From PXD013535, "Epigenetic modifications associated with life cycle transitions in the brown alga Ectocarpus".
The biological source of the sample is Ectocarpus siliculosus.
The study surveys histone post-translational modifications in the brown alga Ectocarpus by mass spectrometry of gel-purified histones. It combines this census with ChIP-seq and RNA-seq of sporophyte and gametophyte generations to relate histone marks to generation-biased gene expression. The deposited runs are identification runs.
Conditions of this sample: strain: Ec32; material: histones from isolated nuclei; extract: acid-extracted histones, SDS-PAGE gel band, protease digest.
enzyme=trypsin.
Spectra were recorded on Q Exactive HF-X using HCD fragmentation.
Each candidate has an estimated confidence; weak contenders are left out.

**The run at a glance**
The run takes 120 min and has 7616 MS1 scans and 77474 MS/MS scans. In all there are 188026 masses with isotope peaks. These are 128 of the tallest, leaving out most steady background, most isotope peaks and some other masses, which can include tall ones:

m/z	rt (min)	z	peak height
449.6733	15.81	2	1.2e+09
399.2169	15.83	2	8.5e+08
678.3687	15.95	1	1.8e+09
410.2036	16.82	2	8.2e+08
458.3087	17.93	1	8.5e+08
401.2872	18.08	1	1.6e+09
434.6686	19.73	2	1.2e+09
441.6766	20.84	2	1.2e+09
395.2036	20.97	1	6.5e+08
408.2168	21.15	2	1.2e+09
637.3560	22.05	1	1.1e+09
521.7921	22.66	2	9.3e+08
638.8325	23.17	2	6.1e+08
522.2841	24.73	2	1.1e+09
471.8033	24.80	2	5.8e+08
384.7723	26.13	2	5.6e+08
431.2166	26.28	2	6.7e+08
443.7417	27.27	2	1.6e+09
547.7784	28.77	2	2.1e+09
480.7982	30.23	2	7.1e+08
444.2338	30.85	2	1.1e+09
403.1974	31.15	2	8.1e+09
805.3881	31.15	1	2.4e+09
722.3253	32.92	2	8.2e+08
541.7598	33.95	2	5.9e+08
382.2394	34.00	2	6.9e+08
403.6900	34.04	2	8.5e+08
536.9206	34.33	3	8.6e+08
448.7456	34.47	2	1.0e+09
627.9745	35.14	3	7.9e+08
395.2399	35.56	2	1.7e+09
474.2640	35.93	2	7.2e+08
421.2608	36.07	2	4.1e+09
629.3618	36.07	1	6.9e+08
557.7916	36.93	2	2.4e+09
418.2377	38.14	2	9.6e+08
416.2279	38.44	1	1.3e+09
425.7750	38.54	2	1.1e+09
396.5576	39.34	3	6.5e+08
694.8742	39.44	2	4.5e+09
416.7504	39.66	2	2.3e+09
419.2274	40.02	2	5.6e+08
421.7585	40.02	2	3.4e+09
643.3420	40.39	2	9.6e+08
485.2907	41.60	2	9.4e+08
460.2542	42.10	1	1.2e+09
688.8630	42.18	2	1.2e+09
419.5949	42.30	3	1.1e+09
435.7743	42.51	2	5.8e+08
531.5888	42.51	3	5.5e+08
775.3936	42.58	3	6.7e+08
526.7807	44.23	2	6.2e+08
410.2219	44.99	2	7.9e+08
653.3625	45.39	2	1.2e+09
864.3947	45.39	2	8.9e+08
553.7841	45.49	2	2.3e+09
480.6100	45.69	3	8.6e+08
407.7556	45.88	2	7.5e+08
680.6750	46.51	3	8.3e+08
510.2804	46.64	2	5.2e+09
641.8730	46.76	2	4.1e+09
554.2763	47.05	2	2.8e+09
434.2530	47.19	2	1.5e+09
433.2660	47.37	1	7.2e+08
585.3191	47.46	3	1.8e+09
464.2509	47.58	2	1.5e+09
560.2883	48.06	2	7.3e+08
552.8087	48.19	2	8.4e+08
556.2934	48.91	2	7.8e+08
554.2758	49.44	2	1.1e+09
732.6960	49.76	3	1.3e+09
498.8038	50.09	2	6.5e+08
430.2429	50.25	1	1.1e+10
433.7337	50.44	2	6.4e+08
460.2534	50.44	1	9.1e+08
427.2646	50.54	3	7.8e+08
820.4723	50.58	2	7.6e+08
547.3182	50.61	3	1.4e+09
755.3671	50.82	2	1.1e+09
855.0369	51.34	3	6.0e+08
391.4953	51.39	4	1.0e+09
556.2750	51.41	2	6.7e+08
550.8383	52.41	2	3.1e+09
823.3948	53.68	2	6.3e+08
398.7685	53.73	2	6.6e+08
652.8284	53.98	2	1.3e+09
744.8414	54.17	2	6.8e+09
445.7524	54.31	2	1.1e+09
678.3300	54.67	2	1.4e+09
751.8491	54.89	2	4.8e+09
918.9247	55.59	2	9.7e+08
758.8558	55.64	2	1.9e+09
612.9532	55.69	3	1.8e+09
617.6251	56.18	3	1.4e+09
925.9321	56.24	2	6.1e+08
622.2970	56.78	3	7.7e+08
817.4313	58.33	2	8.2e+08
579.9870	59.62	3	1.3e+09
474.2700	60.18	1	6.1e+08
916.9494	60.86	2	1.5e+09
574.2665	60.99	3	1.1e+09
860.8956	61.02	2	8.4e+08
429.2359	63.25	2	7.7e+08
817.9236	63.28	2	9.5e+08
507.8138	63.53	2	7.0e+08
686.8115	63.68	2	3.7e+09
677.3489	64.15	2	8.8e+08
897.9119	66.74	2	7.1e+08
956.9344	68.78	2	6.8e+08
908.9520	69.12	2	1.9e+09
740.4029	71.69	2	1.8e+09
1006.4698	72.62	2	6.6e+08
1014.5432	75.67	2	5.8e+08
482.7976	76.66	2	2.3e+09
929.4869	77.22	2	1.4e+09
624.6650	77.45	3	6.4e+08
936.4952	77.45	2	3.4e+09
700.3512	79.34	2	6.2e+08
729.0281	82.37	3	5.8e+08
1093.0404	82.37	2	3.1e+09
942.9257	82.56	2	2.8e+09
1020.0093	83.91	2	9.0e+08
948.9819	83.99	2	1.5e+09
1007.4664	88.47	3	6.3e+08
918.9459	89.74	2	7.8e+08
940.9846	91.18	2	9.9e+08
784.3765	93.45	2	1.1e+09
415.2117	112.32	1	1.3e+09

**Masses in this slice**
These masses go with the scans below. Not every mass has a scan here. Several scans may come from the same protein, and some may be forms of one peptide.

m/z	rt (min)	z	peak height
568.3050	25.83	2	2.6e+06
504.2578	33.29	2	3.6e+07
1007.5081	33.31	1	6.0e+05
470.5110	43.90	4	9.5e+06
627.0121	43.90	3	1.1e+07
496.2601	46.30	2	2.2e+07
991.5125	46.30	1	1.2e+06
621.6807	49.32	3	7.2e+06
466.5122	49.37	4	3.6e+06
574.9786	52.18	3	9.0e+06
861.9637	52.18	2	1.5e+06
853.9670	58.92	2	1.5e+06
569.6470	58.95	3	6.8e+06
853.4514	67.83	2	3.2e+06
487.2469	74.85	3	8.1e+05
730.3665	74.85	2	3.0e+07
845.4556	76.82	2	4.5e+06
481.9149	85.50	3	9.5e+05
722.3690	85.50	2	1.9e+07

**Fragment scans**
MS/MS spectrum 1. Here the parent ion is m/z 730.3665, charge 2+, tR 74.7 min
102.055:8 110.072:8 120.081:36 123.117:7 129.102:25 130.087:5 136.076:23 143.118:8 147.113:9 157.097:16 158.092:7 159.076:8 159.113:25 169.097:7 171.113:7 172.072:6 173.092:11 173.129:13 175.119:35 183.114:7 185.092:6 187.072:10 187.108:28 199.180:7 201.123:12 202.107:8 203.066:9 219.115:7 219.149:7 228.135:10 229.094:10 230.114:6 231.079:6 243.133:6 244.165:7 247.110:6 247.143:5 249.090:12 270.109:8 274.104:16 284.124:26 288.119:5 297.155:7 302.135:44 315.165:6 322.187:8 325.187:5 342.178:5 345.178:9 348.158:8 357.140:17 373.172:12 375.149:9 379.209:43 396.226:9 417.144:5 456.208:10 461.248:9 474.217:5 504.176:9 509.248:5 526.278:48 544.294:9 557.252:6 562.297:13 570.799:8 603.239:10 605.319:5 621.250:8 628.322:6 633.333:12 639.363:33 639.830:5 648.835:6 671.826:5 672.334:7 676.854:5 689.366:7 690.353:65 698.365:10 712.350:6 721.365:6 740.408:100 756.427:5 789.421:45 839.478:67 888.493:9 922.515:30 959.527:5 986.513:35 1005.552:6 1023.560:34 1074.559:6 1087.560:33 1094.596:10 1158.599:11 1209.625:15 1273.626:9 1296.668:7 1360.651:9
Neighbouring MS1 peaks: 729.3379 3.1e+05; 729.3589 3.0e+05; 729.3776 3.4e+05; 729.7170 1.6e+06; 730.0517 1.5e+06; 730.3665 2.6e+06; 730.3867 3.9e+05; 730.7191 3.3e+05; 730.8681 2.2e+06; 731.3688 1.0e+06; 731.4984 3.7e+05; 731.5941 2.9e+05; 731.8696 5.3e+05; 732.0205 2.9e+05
Labelled peaks: 175.119 y1, 322.187 y2, 379.209 y3, 526.278 y4, 639.363 y5, 740.408 y6, 839.478 y7, 986.513 y8, 1087.560 y9, 1158.599 y10, 1273.626 y11, 1360.651 y12, 187.108 b2, 302.135 b3, 373.172 b4, 474.217 b5, 621.250 b6, 158.092 y1-NH3, 509.248 y4-NH3, 922.515 y8-CH4SO, 1023.560 y9-CH4SO, 1094.596 y10-CH4SO, 570.799 y10-H2O^2+, 1209.625 y11-CH4SO, 671.826 y12-H2O^2+, 169.097 b2-H2O, 284.124 b3-H2O, 456.208 b5-H2O, 603.239 b6-H2O, 159.113 a2, 345.178 a4, 698.365 p-CH4SO^2+, 721.365 p-H2O^2+, 159.076 int(DA-CO), 173.092 int(AT), 173.129 int(VT-CO), 183.114 int(VT-H2O), 187.072 int(DA), 201.123 int(VT), 203.066 int(SD), 219.115 int(M[Oxidation]V-CO), 231.079 int(TM[Oxidation]-H2O), 247.110 int(M[Oxidation]V), 249.090 int(TM[Oxidation]), 270.109 int(DAT-H2O), 274.104 int(SDA), 288.119 int(DAT), 348.158 int(TM[Oxidation]V), 375.149 int(SDAT), 120.081 F immonium
Ranking:
1. VSDATM[Oxidation]VTLFGFR [high]
Protein: 40S ribosomal protein S24 (Esi_0002_0192, D7FQ68)

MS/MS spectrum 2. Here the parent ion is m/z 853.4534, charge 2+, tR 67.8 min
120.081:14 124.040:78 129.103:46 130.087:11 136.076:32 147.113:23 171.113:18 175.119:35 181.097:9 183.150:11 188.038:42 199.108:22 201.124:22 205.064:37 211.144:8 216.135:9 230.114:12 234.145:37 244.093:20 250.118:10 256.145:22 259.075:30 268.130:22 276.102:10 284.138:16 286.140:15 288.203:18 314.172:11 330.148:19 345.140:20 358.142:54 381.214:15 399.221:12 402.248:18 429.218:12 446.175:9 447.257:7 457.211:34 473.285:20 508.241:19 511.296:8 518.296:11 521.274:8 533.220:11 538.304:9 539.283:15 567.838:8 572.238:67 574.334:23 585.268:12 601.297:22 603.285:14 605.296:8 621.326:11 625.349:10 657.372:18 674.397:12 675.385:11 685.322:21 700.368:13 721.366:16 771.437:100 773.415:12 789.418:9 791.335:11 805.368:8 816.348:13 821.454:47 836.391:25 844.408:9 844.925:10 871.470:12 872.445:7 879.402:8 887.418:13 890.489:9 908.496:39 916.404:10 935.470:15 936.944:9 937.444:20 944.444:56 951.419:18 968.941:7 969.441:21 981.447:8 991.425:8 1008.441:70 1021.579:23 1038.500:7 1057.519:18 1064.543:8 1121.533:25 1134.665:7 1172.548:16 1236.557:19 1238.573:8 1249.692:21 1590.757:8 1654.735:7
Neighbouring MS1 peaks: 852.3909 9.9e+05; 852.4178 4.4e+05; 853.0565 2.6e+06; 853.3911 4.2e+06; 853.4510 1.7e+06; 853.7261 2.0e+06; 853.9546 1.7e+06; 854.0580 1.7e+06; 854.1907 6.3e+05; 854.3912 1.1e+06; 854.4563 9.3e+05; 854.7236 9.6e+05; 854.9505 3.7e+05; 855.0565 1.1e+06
Labelled peaks: 147.113 y1, 234.145 y2, 447.257 y4, 518.296 y5, 771.437 y8, 908.496 y9, 1021.579 y10, 511.296 y10^2+, 1134.665 y11, 567.838 y11^2+, 1249.692 y12, 625.349 y12^2+, 259.075 b2, 358.142 b3, 457.211 b4, 572.238 b5, 685.322 b6, 935.470 b8, 129.103 y1-H2O, 130.087 y1-NH3, 216.135 y2-H2O, 890.489 y9-H2O, 789.418 y15-NH3^2+, 508.241 b5-CH4SO, 871.470 b8-CH4SO, 621.326 b12-H2O^2+, 330.148 a3, 429.218 a4, 821.454 p-CH4SO^2+, 314.172 int(VVD)
Ranking:
1. [Gln->pyro-Glu]-QM[Oxidation]VVDIIHPGVANVSK [high]
Protein: 40S ribosomal protein S24 (Esi_0002_0192, D7FQ68)

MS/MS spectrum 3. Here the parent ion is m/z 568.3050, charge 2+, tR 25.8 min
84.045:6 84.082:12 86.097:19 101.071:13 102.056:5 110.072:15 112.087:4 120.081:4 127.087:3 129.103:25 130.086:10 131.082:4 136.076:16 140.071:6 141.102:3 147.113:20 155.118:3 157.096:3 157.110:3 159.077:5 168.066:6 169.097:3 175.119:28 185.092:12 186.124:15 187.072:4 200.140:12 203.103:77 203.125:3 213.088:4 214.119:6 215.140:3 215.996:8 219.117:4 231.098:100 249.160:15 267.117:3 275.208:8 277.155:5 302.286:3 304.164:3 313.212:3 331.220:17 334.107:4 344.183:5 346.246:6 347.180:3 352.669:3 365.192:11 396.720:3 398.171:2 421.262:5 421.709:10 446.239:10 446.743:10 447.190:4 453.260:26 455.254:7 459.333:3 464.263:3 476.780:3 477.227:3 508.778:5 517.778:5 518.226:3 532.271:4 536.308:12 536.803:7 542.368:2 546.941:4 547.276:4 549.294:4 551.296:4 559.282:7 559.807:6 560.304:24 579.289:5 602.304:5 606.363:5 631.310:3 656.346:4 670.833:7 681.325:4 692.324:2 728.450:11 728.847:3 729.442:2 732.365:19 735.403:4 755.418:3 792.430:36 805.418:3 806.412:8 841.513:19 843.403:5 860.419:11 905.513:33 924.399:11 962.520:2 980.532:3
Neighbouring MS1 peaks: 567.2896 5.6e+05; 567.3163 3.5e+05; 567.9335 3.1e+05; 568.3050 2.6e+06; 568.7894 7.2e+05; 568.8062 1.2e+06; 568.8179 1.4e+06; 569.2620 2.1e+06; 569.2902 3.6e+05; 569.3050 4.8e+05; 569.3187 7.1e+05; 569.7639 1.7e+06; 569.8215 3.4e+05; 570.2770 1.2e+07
Labelled peaks: 147.113 y1, 275.208 y2, 346.246 y3, 459.333 y4, 606.363 y5, 735.403 y6, 792.430 y7, 396.720 y7^2+, 905.513 y8, 453.260 y8^2+, 517.778 y9^2+, 231.098 b2, 344.183 b3, 129.103 y1-H2O, 130.086 y1-NH3, 542.368 y5-CH4SO, 841.513 y8-CH4SO, 421.262 y8-CH4SO^2+, 508.778 y9-H2O^2+, 213.088 b2-H2O, 203.103 a2, 536.308 p-CH4SO^2+, 334.107 int(GEM[Oxidation]), 447.190 int(LGEM[Oxidation]), 84.045 E-H2O immonium, 84.082 K-NH3 immonium, 86.097 L/I immonium, 102.056 E immonium
Ranking:
1. TELGEM[Oxidation]IAKK [high]
Protein: 40S ribosomal protein S24 (Esi_0002_0192, D7FQ68)
Probably mixed in: NLHVNLDRR, 2+, precursor 568.82. Ions: 175.119 y1, 331.220 y2, 365.192 b3, 464.263 b4, 806.412 b7, 962.520 b8

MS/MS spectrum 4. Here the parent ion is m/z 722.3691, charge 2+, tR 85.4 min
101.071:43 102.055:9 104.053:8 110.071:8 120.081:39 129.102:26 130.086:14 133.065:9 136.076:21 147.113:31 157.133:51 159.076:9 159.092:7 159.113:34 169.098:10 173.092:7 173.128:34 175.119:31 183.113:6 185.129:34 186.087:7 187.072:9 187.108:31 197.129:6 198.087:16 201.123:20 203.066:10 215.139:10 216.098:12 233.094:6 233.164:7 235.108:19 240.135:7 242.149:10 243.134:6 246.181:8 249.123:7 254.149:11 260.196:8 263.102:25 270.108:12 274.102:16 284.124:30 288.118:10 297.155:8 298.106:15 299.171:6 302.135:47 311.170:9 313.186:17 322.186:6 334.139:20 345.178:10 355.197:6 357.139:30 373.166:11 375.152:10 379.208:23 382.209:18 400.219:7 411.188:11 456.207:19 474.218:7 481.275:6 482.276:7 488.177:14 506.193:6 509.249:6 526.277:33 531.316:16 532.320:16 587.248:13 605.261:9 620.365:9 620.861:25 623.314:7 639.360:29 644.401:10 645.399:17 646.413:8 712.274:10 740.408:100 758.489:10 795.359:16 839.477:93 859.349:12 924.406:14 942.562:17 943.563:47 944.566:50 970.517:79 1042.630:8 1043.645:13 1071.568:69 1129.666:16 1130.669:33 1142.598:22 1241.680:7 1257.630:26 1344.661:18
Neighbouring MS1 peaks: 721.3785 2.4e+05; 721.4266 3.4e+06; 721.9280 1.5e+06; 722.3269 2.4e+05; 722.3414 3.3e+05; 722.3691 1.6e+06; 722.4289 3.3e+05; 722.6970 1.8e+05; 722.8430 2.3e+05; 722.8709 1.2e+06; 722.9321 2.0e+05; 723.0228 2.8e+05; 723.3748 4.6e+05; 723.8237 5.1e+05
Against scan 1, the neutral mass is about 15.99 Da lighter. The peaks in common include scan 1's b5, y1, y2, y3, y4, y5, y6 and y7. Shifted by that mass: that scan's b6 to 605.261, y8 to 970.517, y9 to 1071.568, y10 to 1142.598, y11 to 1257.630.
Labelled peaks: 175.119 y1, 322.186 y2, 379.208 y3, 526.277 y4, 639.360 y5, 740.408 y6, 839.477 y7, 970.517 y8, 1071.568 y9, 1142.598 y10, 1257.630 y11, 1344.661 y12, 187.108 b2, 302.135 b3, 474.218 b5, 605.261 b6, 509.249 y4-NH3, 169.098 b2-H2O, 284.124 b3-H2O, 456.207 b5-H2O, 587.248 b6-H2O, 159.113 a2, 159.076 int(DA-CO), 173.092 int(AT), 173.128 int(VT-CO), 183.113 int(VT-H2O), 187.072 int(DA), 197.129 int(TL-H2O), 201.123 int(VT), 203.066 int(SD), 215.139 int(TL), 233.094 int(TM), 270.108 int(DAT-H2O), 274.102 int(SDA), 288.118 int(DAT), 375.152 int(SDAT), 104.053 M immonium, 120.081 F immonium
Ranking:
1. VSDATMVTLFGFR [high]
Protein: 40S ribosomal protein S24 (Esi_0002_0192, D7FQ68)
Probably mixed in: ALQSVGQIIGDVLK, 2+, precursor 720.93. Ions: 147.113 y1, 185.129 b2, 260.196 y2, 313.186 b3, 400.219 b4, 531.316 y5, 644.401 y6, 942.562 y9

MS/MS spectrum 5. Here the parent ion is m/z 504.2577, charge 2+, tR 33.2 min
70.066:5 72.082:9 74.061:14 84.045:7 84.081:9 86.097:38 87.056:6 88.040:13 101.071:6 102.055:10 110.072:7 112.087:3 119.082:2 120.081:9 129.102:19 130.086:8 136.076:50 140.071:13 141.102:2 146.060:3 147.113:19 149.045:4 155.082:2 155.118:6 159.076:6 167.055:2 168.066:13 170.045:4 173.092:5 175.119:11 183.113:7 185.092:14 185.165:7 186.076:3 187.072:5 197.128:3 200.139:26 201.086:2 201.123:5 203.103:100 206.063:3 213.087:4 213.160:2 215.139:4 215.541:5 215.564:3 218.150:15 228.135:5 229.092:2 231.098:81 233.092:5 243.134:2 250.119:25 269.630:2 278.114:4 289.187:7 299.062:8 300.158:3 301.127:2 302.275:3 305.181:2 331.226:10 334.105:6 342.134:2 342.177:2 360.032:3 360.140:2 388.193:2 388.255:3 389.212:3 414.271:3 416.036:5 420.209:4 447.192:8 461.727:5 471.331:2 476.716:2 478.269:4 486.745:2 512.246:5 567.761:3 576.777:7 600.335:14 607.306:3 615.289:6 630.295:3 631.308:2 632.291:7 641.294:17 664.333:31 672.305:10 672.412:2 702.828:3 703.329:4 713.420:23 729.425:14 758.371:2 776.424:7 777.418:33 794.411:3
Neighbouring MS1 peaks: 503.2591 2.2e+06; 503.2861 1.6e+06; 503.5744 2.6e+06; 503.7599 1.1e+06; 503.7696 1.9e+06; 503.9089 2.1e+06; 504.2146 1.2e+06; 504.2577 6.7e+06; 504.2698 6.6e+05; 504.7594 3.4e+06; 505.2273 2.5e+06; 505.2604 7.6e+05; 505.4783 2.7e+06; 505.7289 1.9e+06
Compared with scan 3, this peptide measures about 128.09 Da lighter. The peaks in common include scan 3's b2 and y1. Moved by the same mass: that scan's y3 to 218.150 (y2 here), y5 to 478.269 (y4 here), y6 to 607.306 (y5 here), y7 to 664.333 (y6 here), y8 to 777.418 (y7 here).
Labelled peaks: 147.113 y1, 218.150 y2, 478.269 y4, 607.306 y5, 664.333 y6, 777.418 y7, 389.212 y7^2+, 231.098 b2, 129.102 y1-H2O, 130.086 y1-NH3, 200.139 y2-H2O, 201.123 y2-NH3, 414.271 y4-CH4SO, 600.335 y6-CH4SO, 713.420 y7-CH4SO, 213.087 b2-H2O, 74.061 a1, 203.103 a2, 300.158 int(ELG), 334.105 int(GEM[Oxidation]), 447.192 int(LGEM[Oxidation]), 84.045 E-H2O immonium, 84.081 K-NH3 immonium, 86.097 L/I immonium, 102.055 E immonium
Ranking:
1. TELGEM[Oxidation]IAK [high]
Protein: 40S ribosomal protein S24 (Esi_0002_0192, D7FQ68)

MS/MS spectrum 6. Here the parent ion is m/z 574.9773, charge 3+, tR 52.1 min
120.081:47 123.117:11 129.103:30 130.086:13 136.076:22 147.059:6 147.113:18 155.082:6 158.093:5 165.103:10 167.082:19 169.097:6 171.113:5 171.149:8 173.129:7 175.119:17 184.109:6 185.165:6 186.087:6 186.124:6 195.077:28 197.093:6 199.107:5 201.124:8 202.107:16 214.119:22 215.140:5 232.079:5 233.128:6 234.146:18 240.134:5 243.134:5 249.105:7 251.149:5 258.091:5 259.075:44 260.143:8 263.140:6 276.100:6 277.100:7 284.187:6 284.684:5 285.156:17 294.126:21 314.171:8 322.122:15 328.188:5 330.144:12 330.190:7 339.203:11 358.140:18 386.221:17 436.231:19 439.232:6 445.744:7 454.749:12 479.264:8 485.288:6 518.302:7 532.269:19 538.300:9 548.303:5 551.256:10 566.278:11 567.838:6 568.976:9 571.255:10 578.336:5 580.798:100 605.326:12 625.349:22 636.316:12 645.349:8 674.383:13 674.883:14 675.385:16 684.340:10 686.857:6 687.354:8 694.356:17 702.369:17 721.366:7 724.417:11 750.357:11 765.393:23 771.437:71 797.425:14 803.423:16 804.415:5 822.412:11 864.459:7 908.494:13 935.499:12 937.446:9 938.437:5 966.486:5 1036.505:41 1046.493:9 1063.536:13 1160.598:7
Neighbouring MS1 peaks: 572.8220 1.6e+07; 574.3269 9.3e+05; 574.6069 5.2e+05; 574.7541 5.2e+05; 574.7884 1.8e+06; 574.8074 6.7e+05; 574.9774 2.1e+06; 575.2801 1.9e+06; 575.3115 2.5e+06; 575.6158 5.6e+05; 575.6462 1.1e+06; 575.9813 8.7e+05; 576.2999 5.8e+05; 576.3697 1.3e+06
Compared with scan 2, this peptide measures about 17.02 Da heavier. Recurring here: scan 2's y1, y2, y8, y9, y11^2+ and y12^2+. Shifted by that mass: that scan's b2 to 276.100.
Labelled peaks: 147.113 y1, 234.146 y2, 674.383 y7, 771.437 y8, 386.221 y8^2+, 908.494 y9, 454.749 y9^2+, 567.838 y11^2+, 625.349 y12^2+, 674.883 y13^2+, 724.417 y14^2+, 276.100 b2, 129.103 y1-H2O, 130.086 y1-NH3, 445.744 y9-H2O^2+, 258.091 b2-H2O, 259.075 b2-NH3, 358.140 b3-NH3, 571.255 b5-H2O, 684.340 b6-H2O, 797.425 b7-H2O, 686.857 b13-H2O^2+, 687.354 b13-NH3^2+, 568.976 p-H2O^3+, 285.156 int(VAN), 314.171 int(VVD), 328.188 int(VDI), 439.232 int(PGVAN), 479.264 int(DIIH), 538.300 int(PGVANV), 675.385 y13^2+ iso1
Ranking:
1. QM[Oxidation]VVDIIHPGVANVSK [high]
Protein: 40S ribosomal protein S24 (Esi_0002_0192, D7FQ68)

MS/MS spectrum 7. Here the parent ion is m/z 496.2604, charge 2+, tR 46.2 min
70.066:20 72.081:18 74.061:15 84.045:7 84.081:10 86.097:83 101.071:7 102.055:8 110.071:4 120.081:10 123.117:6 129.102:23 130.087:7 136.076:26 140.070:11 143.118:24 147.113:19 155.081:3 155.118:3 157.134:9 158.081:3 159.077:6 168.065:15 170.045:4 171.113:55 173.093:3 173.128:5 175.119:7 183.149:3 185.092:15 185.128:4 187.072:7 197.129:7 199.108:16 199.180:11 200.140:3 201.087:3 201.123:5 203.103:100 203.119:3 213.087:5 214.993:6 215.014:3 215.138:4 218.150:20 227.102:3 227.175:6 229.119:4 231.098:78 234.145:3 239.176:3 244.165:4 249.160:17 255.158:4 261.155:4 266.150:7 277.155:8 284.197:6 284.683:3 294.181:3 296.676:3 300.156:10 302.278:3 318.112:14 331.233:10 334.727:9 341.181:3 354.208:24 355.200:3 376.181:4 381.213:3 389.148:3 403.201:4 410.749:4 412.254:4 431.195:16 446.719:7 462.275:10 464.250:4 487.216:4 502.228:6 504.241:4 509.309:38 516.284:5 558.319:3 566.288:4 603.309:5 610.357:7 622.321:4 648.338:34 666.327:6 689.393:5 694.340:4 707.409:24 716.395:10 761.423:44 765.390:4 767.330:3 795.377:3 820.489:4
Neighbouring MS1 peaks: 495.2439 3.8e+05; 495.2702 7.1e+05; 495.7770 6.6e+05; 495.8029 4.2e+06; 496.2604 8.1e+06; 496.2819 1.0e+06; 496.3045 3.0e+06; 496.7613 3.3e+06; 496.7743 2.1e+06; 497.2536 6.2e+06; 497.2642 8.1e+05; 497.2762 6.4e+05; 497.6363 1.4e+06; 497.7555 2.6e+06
Compared with scan 5, this peptide measures about 15.99 Da lighter. Recurring here: that scan's b2, y1 and y2. Moved by the same mass, divided by the ion's charge: that scan's y4 to 462.275, y6 to 648.338, y7 to 761.423, y7^2+ to 381.213.
Labelled peaks: 147.113 y1, 218.150 y2, 331.233 y3, 462.275 y4, 648.338 y6, 761.423 y7, 381.213 y7^2+, 231.098 b2, 129.102 y1-H2O, 130.087 y1-NH3, 200.140 y2-H2O, 201.123 y2-NH3, 213.087 b2-H2O, 74.061 a1, 203.103 a2, 300.156 int(ELG), 318.112 int(GEM), 431.195 int(LGEM), 84.045 E-H2O immonium, 84.081 K-NH3 immonium, 86.097 L/I immonium, 102.055 E immonium
Ranking:
1. TELGEMIAK [high]
Protein: 40S ribosomal protein S24 (Esi_0002_0192, D7FQ68)

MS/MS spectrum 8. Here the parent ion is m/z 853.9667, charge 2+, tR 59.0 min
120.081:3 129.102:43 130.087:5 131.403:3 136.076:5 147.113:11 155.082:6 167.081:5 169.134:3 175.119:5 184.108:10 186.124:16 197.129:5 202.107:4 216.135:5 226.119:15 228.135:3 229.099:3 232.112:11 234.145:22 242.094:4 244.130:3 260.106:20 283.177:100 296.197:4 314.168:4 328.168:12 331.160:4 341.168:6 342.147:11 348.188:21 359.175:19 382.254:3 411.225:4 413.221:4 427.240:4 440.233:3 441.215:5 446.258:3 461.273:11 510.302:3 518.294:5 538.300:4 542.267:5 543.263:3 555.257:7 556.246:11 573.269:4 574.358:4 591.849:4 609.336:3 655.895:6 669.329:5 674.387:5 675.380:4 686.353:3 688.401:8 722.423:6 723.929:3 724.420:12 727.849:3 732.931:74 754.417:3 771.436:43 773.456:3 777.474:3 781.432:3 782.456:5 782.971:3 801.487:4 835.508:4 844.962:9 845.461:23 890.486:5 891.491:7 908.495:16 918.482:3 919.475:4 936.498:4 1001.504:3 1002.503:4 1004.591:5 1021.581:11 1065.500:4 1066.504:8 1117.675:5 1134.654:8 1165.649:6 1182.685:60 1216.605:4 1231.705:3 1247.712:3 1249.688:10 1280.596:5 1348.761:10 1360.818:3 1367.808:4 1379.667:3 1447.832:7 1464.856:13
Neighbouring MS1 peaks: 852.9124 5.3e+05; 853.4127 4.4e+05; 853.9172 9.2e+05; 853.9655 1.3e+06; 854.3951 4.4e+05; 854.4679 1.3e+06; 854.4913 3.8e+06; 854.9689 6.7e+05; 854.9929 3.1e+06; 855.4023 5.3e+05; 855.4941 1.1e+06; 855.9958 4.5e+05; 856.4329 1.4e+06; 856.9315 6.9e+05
Relative to scan 6, the neutral mass is about 15.99 Da lighter. Recurring here: scan 6's y1, y2, y7, y8, y9 and y14^2+. Shifted by that mass: scan 6's b2 to 260.106.
Labelled peaks: 147.113 y1, 234.145 y2, 518.294 y5, 674.387 y7, 771.436 y8, 908.495 y9, 1021.581 y10, 1134.654 y11, 1249.688 y12, 1348.761 y13, 1447.832 y14, 724.420 y14^2+, 260.106 b2, 359.175 b3, 573.269 b5, 686.353 b6, 936.498 b8, 129.102 y1-H2O, 130.087 y1-NH3, 216.135 y2-H2O, 754.417 y8-NH3, 890.486 y9-H2O, 242.094 b2-H2O, 341.168 b3-H2O, 342.147 b3-NH3, 440.233 b4-H2O, 441.215 b4-NH3, 555.257 b5-H2O, 556.246 b5-NH3, 669.329 b6-NH3, 781.432 b7-H2O, 918.482 b8-H2O, 919.475 b8-NH3, 232.112 a2, 844.962 p-H2O^2+, 845.461 p-NH3^2+, 228.135 int(GVA), 538.300 int(PGVANV)
Ranking:
1. QMVVDIIHPGVANVSK [fairly high]
Protein: 40S ribosomal protein S24 (Esi_0002_0192, D7FQ68)
Probably mixed in: GSVPGKPGNLLNIINSK, 2+, precursor 854.49. Ions: 244.130 b3, 348.188 y3, 461.273 y4, 574.358 y5, 688.401 y6, 801.487 y7, 1182.685 y11, 1247.712 b13, 1367.808 y13, 1464.856 y14

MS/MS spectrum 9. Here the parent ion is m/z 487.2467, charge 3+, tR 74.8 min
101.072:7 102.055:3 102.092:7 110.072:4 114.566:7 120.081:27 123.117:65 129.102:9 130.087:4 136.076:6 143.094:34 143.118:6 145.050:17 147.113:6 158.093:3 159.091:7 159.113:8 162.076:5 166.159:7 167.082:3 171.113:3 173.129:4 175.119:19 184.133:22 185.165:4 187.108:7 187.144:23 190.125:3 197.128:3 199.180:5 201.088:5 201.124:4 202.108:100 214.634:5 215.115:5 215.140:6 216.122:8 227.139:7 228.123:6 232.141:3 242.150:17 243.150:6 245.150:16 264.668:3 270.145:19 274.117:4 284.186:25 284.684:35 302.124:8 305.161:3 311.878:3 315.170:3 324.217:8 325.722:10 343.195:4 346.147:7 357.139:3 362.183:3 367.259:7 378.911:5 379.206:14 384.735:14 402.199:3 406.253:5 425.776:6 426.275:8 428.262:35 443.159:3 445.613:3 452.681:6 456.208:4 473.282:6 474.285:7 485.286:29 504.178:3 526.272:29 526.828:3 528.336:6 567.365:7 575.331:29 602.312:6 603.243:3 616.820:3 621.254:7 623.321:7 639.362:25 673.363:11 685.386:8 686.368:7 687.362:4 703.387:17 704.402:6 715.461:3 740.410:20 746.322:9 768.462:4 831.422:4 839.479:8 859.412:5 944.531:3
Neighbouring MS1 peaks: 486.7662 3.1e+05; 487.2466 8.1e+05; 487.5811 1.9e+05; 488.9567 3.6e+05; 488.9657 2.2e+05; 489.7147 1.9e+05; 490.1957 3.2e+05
Same neutral mass as scan 1, in a different charge state and at about the same time. Shared peaks include scan 1's b2, b6, y1, y3, y5, y6 and y7.
Labelled peaks: 175.119 y1, 379.206 y3, 639.362 y5, 740.410 y6, 839.479 y7, 187.108 b2, 621.254 b6, 158.093 y1-NH3, 305.161 y2-NH3, 362.183 y3-NH3, 456.208 b5-H2O, 603.243 b6-H2O, 159.113 a2, 120.081 F immonium
Ranking:
1. VSDATM[Oxidation]VTLFGFR [high]
Protein: 40S ribosomal protein S24 (Esi_0002_0192, D7FQ68)

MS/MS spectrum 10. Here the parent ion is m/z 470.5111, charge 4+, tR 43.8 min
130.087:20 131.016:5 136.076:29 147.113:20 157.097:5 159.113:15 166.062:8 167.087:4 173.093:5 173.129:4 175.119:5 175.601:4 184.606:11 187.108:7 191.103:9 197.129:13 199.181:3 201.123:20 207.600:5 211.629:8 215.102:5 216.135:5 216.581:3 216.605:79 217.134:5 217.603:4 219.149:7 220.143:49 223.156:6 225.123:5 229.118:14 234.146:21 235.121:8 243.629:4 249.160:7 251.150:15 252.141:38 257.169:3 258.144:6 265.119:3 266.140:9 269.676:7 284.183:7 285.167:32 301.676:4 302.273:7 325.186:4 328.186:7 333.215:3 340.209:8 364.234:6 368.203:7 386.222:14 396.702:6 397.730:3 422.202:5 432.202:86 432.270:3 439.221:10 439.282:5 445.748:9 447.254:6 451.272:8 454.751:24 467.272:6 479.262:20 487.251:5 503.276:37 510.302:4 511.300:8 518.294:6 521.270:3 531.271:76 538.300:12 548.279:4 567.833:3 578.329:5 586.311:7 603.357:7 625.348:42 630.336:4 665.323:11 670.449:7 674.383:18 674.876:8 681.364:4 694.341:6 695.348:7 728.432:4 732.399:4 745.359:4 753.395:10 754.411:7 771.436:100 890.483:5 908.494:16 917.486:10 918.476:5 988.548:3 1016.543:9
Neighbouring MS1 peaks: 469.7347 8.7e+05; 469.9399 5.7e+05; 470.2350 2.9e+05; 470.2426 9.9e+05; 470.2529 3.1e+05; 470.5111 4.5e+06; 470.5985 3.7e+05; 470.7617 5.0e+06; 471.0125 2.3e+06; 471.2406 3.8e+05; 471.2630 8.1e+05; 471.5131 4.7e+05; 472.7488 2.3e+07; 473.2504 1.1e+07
Against scan 6, the neutral mass is about 156.11 Da heavier. The peaks in common include that scan's y7, y8, y8^2+, y9, y9^2+, y11^2+, y12^2+ and y13^2+. Shifted by that mass: that scan's b2 to 432.202 (b3 here).
Labelled peaks: 147.113 y1, 234.146 y2, 333.215 y3, 447.254 y4, 518.294 y5, 674.383 y7, 771.436 y8, 386.222 y8^2+, 908.494 y9, 454.751 y9^2+, 511.300 y10^2+, 567.833 y11^2+, 625.348 y12^2+, 674.876 y13^2+, 285.167 b2, 432.202 b3, 216.605 b3^2+, 531.271 b4, 266.140 b4^2+, 630.336 b5, 745.359 b6, 681.364 b12^2+, 130.087 y1-NH3, 216.135 y2-H2O, 754.411 y8-NH3, 890.483 y9-H2O, 445.748 y9-H2O^2+, 368.203 b3-CH4SO, 207.600 b3-H2O^2+, 467.272 b4-CH4SO, 257.169 a2, 503.276 a4, 157.097 int(GV), 159.113 int(VS-CO), 187.108 int(VS), 201.123 int(DI-CO), 215.102 int(VD), 223.156 int(IH-CO), 229.118 int(DI), 235.121 int(HP), 251.150 int(IH), 325.186 int(PGVA), 328.186 int(VDI), 364.234 int(IIH), 479.262 int(DIIH), 538.300 int(PGVANV)
Ranking:
1. RQM[Oxidation]VVDIIHPGVANVSK [high]
Protein: 40S ribosomal protein S24 (Esi_0002_0192, D7FQ68)

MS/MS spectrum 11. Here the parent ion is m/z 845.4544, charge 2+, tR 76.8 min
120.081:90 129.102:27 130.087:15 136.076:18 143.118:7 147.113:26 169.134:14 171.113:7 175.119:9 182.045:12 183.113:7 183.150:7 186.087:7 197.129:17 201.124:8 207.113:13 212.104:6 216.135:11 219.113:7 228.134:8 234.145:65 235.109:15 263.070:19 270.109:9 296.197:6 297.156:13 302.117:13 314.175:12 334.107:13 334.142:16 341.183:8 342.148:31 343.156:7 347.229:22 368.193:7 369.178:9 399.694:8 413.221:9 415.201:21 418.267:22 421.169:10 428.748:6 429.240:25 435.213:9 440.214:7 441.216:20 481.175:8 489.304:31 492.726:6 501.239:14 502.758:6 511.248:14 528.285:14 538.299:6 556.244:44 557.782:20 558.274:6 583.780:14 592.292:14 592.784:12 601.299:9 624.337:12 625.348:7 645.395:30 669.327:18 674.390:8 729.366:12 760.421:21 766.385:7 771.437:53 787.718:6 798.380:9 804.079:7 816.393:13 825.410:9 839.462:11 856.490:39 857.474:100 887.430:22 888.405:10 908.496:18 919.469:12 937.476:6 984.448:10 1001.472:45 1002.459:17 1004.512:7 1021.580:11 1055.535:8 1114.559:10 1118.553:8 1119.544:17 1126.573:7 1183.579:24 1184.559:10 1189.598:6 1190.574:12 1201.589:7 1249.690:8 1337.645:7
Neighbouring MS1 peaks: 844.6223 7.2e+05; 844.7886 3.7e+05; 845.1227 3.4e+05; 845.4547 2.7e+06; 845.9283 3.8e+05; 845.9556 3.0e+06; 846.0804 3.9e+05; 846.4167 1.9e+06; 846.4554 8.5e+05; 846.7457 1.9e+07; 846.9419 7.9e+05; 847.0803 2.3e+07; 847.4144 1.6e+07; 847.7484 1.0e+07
Relative to scan 2, this peptide measures about 16.00 Da lighter. Shared peaks include that scan's y1, y2, y8, y9, y10, y12 and y12^2+. Shifted by that mass: scan 2's b3 to 342.148, b4 to 441.216, b5 to 556.244, b6 to 669.327, b8 to 919.469.
Labelled peaks: 147.113 y1, 234.145 y2, 674.390 y7, 771.437 y8, 908.496 y9, 1021.580 y10, 1249.690 y12, 625.348 y12^2+, 342.148 b3, 441.216 b4, 556.244 b5, 669.327 b6, 919.469 b8, 129.102 y1-H2O, 130.087 y1-NH3, 216.135 y2-H2O, 1055.535 b10-H2O, 413.221 a4, 228.134 int(GVA), 538.299 int(PGVANV)
Ranking:
1. [Gln->pyro-Glu]-QMVVDIIHPGVANVSK [high]
Protein: 40S ribosomal protein S24 (Esi_0002_0192, D7FQ68)

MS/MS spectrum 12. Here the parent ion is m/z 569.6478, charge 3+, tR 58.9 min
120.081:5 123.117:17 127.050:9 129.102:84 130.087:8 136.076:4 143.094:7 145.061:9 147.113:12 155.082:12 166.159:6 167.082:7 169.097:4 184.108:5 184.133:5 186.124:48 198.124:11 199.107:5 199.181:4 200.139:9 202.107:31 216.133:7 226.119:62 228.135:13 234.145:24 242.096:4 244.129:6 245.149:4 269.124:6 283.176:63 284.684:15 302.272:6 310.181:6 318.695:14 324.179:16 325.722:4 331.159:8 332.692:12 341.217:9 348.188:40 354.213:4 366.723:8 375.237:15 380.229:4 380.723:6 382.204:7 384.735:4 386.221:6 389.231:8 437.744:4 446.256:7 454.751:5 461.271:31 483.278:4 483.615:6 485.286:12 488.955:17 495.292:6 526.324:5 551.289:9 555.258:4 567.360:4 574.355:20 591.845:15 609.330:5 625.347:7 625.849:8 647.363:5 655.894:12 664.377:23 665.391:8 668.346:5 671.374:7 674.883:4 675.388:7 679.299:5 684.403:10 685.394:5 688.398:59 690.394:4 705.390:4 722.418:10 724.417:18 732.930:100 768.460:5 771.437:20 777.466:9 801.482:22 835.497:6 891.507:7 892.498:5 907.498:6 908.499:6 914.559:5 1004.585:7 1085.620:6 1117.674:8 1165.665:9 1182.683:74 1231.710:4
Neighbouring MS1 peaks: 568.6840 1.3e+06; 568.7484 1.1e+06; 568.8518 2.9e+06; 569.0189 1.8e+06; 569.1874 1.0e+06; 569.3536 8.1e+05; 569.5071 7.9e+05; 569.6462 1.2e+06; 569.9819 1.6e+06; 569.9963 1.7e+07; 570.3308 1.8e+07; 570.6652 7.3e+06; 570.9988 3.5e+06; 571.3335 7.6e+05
The same neutral mass as scan 8, in a different charge state and at about the same time. Shared peaks include that scan's y1, y2, y8, y9 and y14^2+.
Labelled peaks: 147.113 y1, 234.145 y2, 771.437 y8, 386.221 y8^2+, 908.499 y9, 454.751 y9^2+, 625.347 y12^2+, 674.883 y13^2+, 724.417 y14^2+, 483.278 y14^3+, 129.102 y1-H2O, 130.087 y1-NH3, 216.133 y2-H2O, 242.096 b2-H2O, 555.258 b5-H2O, 668.346 b6-H2O, 483.615 y14^3+ iso1, 625.849 y12^2+ iso1, 675.388 y13^2+ iso1
Ranking:
1. QMVVDIIHPGVANVSK [fairly high]
2. QMVVDIIHPGVAVNSK [very low]
These differ by one swap of neighbours.
Protein: 40S ribosomal protein S24 (Esi_0002_0192, D7FQ68)
Probably mixed in: GSVPGKPGNLLNIINSK, 3+, precursor 570.00. Ions: 145.061 b2, 244.129 b3, 348.188 y3, 461.271 y4, 574.355 y5, 688.398 y6, 801.482 y7, 907.498 b10, 1182.683 y11

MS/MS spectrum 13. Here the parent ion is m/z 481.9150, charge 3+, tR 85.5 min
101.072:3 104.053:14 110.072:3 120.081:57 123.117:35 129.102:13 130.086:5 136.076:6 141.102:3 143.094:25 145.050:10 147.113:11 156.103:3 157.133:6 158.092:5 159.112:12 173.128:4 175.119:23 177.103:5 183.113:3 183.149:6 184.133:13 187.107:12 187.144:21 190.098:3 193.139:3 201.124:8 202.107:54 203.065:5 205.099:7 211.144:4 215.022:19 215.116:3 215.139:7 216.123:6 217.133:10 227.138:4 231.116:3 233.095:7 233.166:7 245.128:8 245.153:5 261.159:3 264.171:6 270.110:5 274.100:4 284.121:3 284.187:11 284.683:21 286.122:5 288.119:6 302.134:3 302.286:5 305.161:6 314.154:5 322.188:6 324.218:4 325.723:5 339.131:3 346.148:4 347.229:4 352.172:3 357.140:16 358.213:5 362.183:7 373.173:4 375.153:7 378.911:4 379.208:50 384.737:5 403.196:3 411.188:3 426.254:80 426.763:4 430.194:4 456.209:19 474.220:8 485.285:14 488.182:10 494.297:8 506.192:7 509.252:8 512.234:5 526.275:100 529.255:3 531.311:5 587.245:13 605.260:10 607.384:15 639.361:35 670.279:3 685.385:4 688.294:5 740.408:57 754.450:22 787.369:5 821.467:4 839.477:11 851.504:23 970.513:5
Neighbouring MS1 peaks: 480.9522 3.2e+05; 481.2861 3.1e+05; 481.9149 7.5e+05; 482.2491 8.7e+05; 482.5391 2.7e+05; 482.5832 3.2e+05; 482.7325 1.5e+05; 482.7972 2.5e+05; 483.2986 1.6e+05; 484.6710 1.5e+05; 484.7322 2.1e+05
The same neutral mass as scan 4, at another charge and at about the same time. The peaks in common include that scan's y1, y2, y3, y4, y5, y6, y7 and y8.
Labelled peaks: 175.119 y1, 322.188 y2, 379.208 y3, 526.275 y4, 639.361 y5, 740.408 y6, 839.477 y7, 970.513 y8, 187.107 b2, 302.134 b3, 373.173 b4, 474.220 b5, 605.260 b6, 158.092 y1-NH3, 305.161 y2-NH3, 362.183 y3-NH3, 509.252 y4-NH3, 821.467 y7-H2O, 284.121 b3-H2O, 456.209 b5-H2O, 587.245 b6-H2O, 787.369 b8-H2O, 159.112 a2, 173.128 int(VT-CO), 177.103 int(FG-CO), 183.113 int(VT-H2O), 187.144 int(TL-CO), 201.124 int(VT), 203.065 int(SD), 205.099 int(FG), 215.139 int(TL), 231.116 int(MV), 233.095 int(TM), 233.166 int(LF-CO), 261.159 int(LF), 270.110 int(DAT-H2O), 288.119 int(DAT), 375.153 int(SDAT), 104.053 M immonium, 120.081 F immonium
Ranking:
1. VSDATMVTLFGFR [high]
Protein: 40S ribosomal protein S24 (Esi_0002_0192, D7FQ68)
Probably mixed in: IPFLFTVK, 2+, precursor 482.80. Ions: 147.113 y1, 211.144 b2, 347.229 y3, 358.213 b3, 494.297 y4, 607.384 y5, 754.450 y6, 851.504 y7

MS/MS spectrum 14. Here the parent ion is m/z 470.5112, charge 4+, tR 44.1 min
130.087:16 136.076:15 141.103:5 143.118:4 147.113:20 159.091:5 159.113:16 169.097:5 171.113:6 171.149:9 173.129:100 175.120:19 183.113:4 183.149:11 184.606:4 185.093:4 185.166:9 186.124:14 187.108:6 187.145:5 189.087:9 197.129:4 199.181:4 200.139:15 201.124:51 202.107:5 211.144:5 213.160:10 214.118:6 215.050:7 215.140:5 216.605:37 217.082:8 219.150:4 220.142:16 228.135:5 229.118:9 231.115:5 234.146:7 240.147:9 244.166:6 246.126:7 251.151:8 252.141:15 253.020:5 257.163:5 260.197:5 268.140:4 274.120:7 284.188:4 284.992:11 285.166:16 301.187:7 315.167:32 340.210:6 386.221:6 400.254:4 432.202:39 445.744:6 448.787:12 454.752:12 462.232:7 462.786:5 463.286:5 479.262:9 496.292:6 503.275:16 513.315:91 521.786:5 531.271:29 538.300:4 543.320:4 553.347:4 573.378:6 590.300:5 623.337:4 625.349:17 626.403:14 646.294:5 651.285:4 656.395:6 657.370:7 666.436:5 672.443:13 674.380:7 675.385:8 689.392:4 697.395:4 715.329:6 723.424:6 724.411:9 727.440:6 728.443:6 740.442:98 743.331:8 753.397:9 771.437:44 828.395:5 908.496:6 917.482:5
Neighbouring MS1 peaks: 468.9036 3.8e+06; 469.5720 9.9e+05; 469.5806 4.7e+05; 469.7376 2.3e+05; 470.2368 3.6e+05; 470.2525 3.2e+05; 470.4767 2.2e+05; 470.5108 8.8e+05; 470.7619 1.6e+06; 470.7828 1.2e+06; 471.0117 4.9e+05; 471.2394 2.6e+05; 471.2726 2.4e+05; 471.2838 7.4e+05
Same precursor as scan 10 and at about the same time. Recurring here: that scan's y1, y2, y7, y8, y8^2+, y9, y9^2+ and y12^2+.
Labelled peaks: 147.113 y1, 234.146 y2, 674.380 y7, 771.437 y8, 386.221 y8^2+, 908.496 y9, 454.752 y9^2+, 625.349 y12^2+, 724.411 y14^2+, 285.166 b2, 432.202 b3, 216.605 b3^2+, 531.271 b4, 130.087 y1-NH3, 445.744 y9-H2O^2+, 268.140 b2-NH3, 503.275 a4, 228.135 int(GVA), 479.262 int(DIIH), 538.300 int(PGVANV)
Ranking:
1. RQM[Oxidation]VVDIIHPGVANVSK [high]
Protein: 40S ribosomal protein S24 (Esi_0002_0192, D7FQ68)

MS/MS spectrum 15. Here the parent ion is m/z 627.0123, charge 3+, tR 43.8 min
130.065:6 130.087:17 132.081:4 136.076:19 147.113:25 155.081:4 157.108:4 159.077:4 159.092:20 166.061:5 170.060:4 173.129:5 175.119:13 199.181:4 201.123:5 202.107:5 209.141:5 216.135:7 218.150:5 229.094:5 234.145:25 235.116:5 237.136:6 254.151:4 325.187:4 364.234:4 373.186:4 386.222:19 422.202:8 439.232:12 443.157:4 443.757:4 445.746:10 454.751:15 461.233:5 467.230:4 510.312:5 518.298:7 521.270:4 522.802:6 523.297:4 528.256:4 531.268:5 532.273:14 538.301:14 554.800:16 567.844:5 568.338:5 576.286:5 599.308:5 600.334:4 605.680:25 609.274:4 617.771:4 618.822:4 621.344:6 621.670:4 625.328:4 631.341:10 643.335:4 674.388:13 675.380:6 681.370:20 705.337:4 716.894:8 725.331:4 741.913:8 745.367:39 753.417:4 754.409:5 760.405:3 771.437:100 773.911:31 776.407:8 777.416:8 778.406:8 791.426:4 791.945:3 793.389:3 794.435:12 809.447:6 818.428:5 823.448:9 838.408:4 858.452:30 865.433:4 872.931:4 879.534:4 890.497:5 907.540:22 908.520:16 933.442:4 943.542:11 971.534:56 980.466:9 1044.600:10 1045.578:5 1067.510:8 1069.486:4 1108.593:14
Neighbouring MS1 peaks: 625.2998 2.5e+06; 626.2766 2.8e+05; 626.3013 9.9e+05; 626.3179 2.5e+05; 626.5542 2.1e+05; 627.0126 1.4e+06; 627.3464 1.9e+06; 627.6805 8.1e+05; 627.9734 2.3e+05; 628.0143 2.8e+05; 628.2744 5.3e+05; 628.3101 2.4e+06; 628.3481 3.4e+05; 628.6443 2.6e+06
The same neutral mass as scan 10, at another charge and at about the same time. Shared peaks include that scan's b12^2+, y1, y2, y5, y7, y8, y8^2+ and y9^2+.
Labelled peaks: 147.113 y1, 234.145 y2, 518.298 y5, 674.388 y7, 771.437 y8, 386.222 y8^2+, 454.751 y9^2+, 531.268 b4, 745.367 b6, 373.186 b6^2+, 858.452 b7, 971.534 b8, 1108.593 b9, 554.800 b9^2+, 681.370 b12^2+, 716.894 b13^2+, 773.911 b14^2+, 823.448 b15^2+, 130.087 y1-NH3, 216.135 y2-H2O, 600.334 y6-NH3, 754.409 y8-NH3, 445.746 y9-H2O^2+, 907.540 b8-CH4SO, 1044.600 b9-CH4SO, 943.542 a8, 605.680 p-CH4SO^3+, 621.344 p-NH3^3+, 155.081 int(PG), 254.151 int(PGV), 325.187 int(PGVA), 364.234 int(IIH), 439.232 int(PGVAN), 538.301 int(PGVANV)
Ranking:
1. RQM[Oxidation]VVDIIHPGVANVSK [high]
Protein: 40S ribosomal protein S24 (Esi_0002_0192, D7FQ68)
Probably mixed in: WSDAYVAGADAK, 2+, precursor 627.29. Ions: 218.150 y2, 461.233 y5, 532.273 y6, 631.341 y7, 980.466 y10

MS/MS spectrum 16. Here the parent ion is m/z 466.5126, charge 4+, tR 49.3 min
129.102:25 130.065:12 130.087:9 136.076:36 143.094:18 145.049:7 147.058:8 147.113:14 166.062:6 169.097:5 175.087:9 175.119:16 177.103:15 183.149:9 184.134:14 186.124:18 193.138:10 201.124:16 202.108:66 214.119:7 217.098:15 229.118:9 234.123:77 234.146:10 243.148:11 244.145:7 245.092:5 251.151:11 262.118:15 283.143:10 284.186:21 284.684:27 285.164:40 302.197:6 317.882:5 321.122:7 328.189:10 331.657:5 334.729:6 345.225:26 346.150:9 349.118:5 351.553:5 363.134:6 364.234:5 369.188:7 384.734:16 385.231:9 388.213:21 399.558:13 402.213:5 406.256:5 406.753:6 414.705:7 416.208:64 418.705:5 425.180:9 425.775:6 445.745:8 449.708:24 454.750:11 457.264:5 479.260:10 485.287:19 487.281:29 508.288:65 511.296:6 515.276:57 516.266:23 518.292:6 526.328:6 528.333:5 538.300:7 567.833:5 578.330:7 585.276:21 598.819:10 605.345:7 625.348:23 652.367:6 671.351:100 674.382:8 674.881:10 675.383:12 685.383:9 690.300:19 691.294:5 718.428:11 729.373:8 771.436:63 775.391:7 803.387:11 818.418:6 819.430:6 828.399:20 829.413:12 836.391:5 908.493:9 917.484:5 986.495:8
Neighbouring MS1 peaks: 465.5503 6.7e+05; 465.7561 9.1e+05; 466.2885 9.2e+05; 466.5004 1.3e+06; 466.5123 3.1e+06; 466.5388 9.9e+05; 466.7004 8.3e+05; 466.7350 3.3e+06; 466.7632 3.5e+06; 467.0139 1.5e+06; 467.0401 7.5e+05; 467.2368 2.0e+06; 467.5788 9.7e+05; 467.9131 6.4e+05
Compared with scan 15, the neutral mass is about 15.99 Da lighter. Shared peaks include scan 15's y1, y2, y5, y7, y8 and y9^2+. Moved by the same mass: that scan's b4 to 515.276, b6 to 729.373.
Labelled peaks: 147.113 y1, 234.146 y2, 518.292 y5, 674.382 y7, 771.436 y8, 908.493 y9, 454.750 y9^2+, 511.296 y10^2+, 567.833 y11^2+, 625.348 y12^2+, 674.881 y13^2+, 285.164 b2, 416.208 b3, 515.276 b4, 729.373 b6, 129.102 y1-H2O, 130.087 y1-NH3, 445.745 y9-H2O^2+, 388.213 a3, 487.281 a4, 328.189 int(VDI), 364.234 int(IIH), 479.260 int(DIIH), 538.300 int(PGVANV), 675.383 y13^2+ iso1
Ranking:
1. RQMVVDIIHPGVANVSK [high]
Protein: 40S ribosomal protein S24 (Esi_0002_0192, D7FQ68)
Probably mixed in: NFYYGIR, 2+, precursor 466.73. Ions: 175.119 y1, 262.118 b2, 345.225 y3, 425.180 b3, 508.288 y4, 671.351 y5, 818.418 y6

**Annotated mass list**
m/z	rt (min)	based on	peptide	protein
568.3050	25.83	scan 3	TELGEM[Oxidation]IAKK	40S ribosomal protein S24 (D7FQ68)
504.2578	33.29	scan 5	TELGEM[Oxidation]IAK	40S ribosomal protein S24 (D7FQ68)
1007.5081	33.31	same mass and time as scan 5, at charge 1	TELGEM[Oxidation]IAK	40S ribosomal protein S24 (D7FQ68)
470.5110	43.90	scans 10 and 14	RQM[Oxidation]VVDIIHPGVANVSK	40S ribosomal protein S24 (D7FQ68)
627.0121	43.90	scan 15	RQM[Oxidation]VVDIIHPGVANVSK	40S ribosomal protein S24 (D7FQ68)
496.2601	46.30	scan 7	TELGEMIAK	40S ribosomal protein S24 (D7FQ68)
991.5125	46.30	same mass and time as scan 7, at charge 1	TELGEMIAK	40S ribosomal protein S24 (D7FQ68)
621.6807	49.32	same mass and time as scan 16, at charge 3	RQMVVDIIHPGVANVSK	40S ribosomal protein S24 (D7FQ68)
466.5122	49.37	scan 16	RQMVVDIIHPGVANVSK	40S ribosomal protein S24 (D7FQ68)
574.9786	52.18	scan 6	QM[Oxidation]VVDIIHPGVANVSK	40S ribosomal protein S24 (D7FQ68)
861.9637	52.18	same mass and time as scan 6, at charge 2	QM[Oxidation]VVDIIHPGVANVSK	40S ribosomal protein S24 (D7FQ68)
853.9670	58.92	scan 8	QMVVDIIHPGVANVSK	40S ribosomal protein S24 (D7FQ68)
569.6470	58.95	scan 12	QMVVDIIHPGVANVSK	40S ribosomal protein S24 (D7FQ68)
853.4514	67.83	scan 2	[Gln->pyro-Glu]-QM[Oxidation]VVDIIHPGVANVSK	40S ribosomal protein S24 (D7FQ68)
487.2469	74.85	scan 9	VSDATM[Oxidation]VTLFGFR	40S ribosomal protein S24 (D7FQ68)
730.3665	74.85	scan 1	VSDATM[Oxidation]VTLFGFR	40S ribosomal protein S24 (D7FQ68)
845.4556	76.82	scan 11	[Gln->pyro-Glu]-QMVVDIIHPGVANVSK	40S ribosomal protein S24 (D7FQ68)
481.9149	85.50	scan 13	VSDATMVTLFGFR	40S ribosomal protein S24 (D7FQ68)
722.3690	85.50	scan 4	VSDATMVTLFGFR	40S ribosomal protein S24 (D7FQ68)

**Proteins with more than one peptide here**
- Scans 1, 2, 3, 4, 5, 6, 7, 8, 9, 10, 11, 12, 13, 14, 15 and 16: 5 peptides of 40S ribosomal protein S24 (Esi_0002_0192, D7FQ68). These scans cover residues 21-47 and 50-62 of its 135 residues.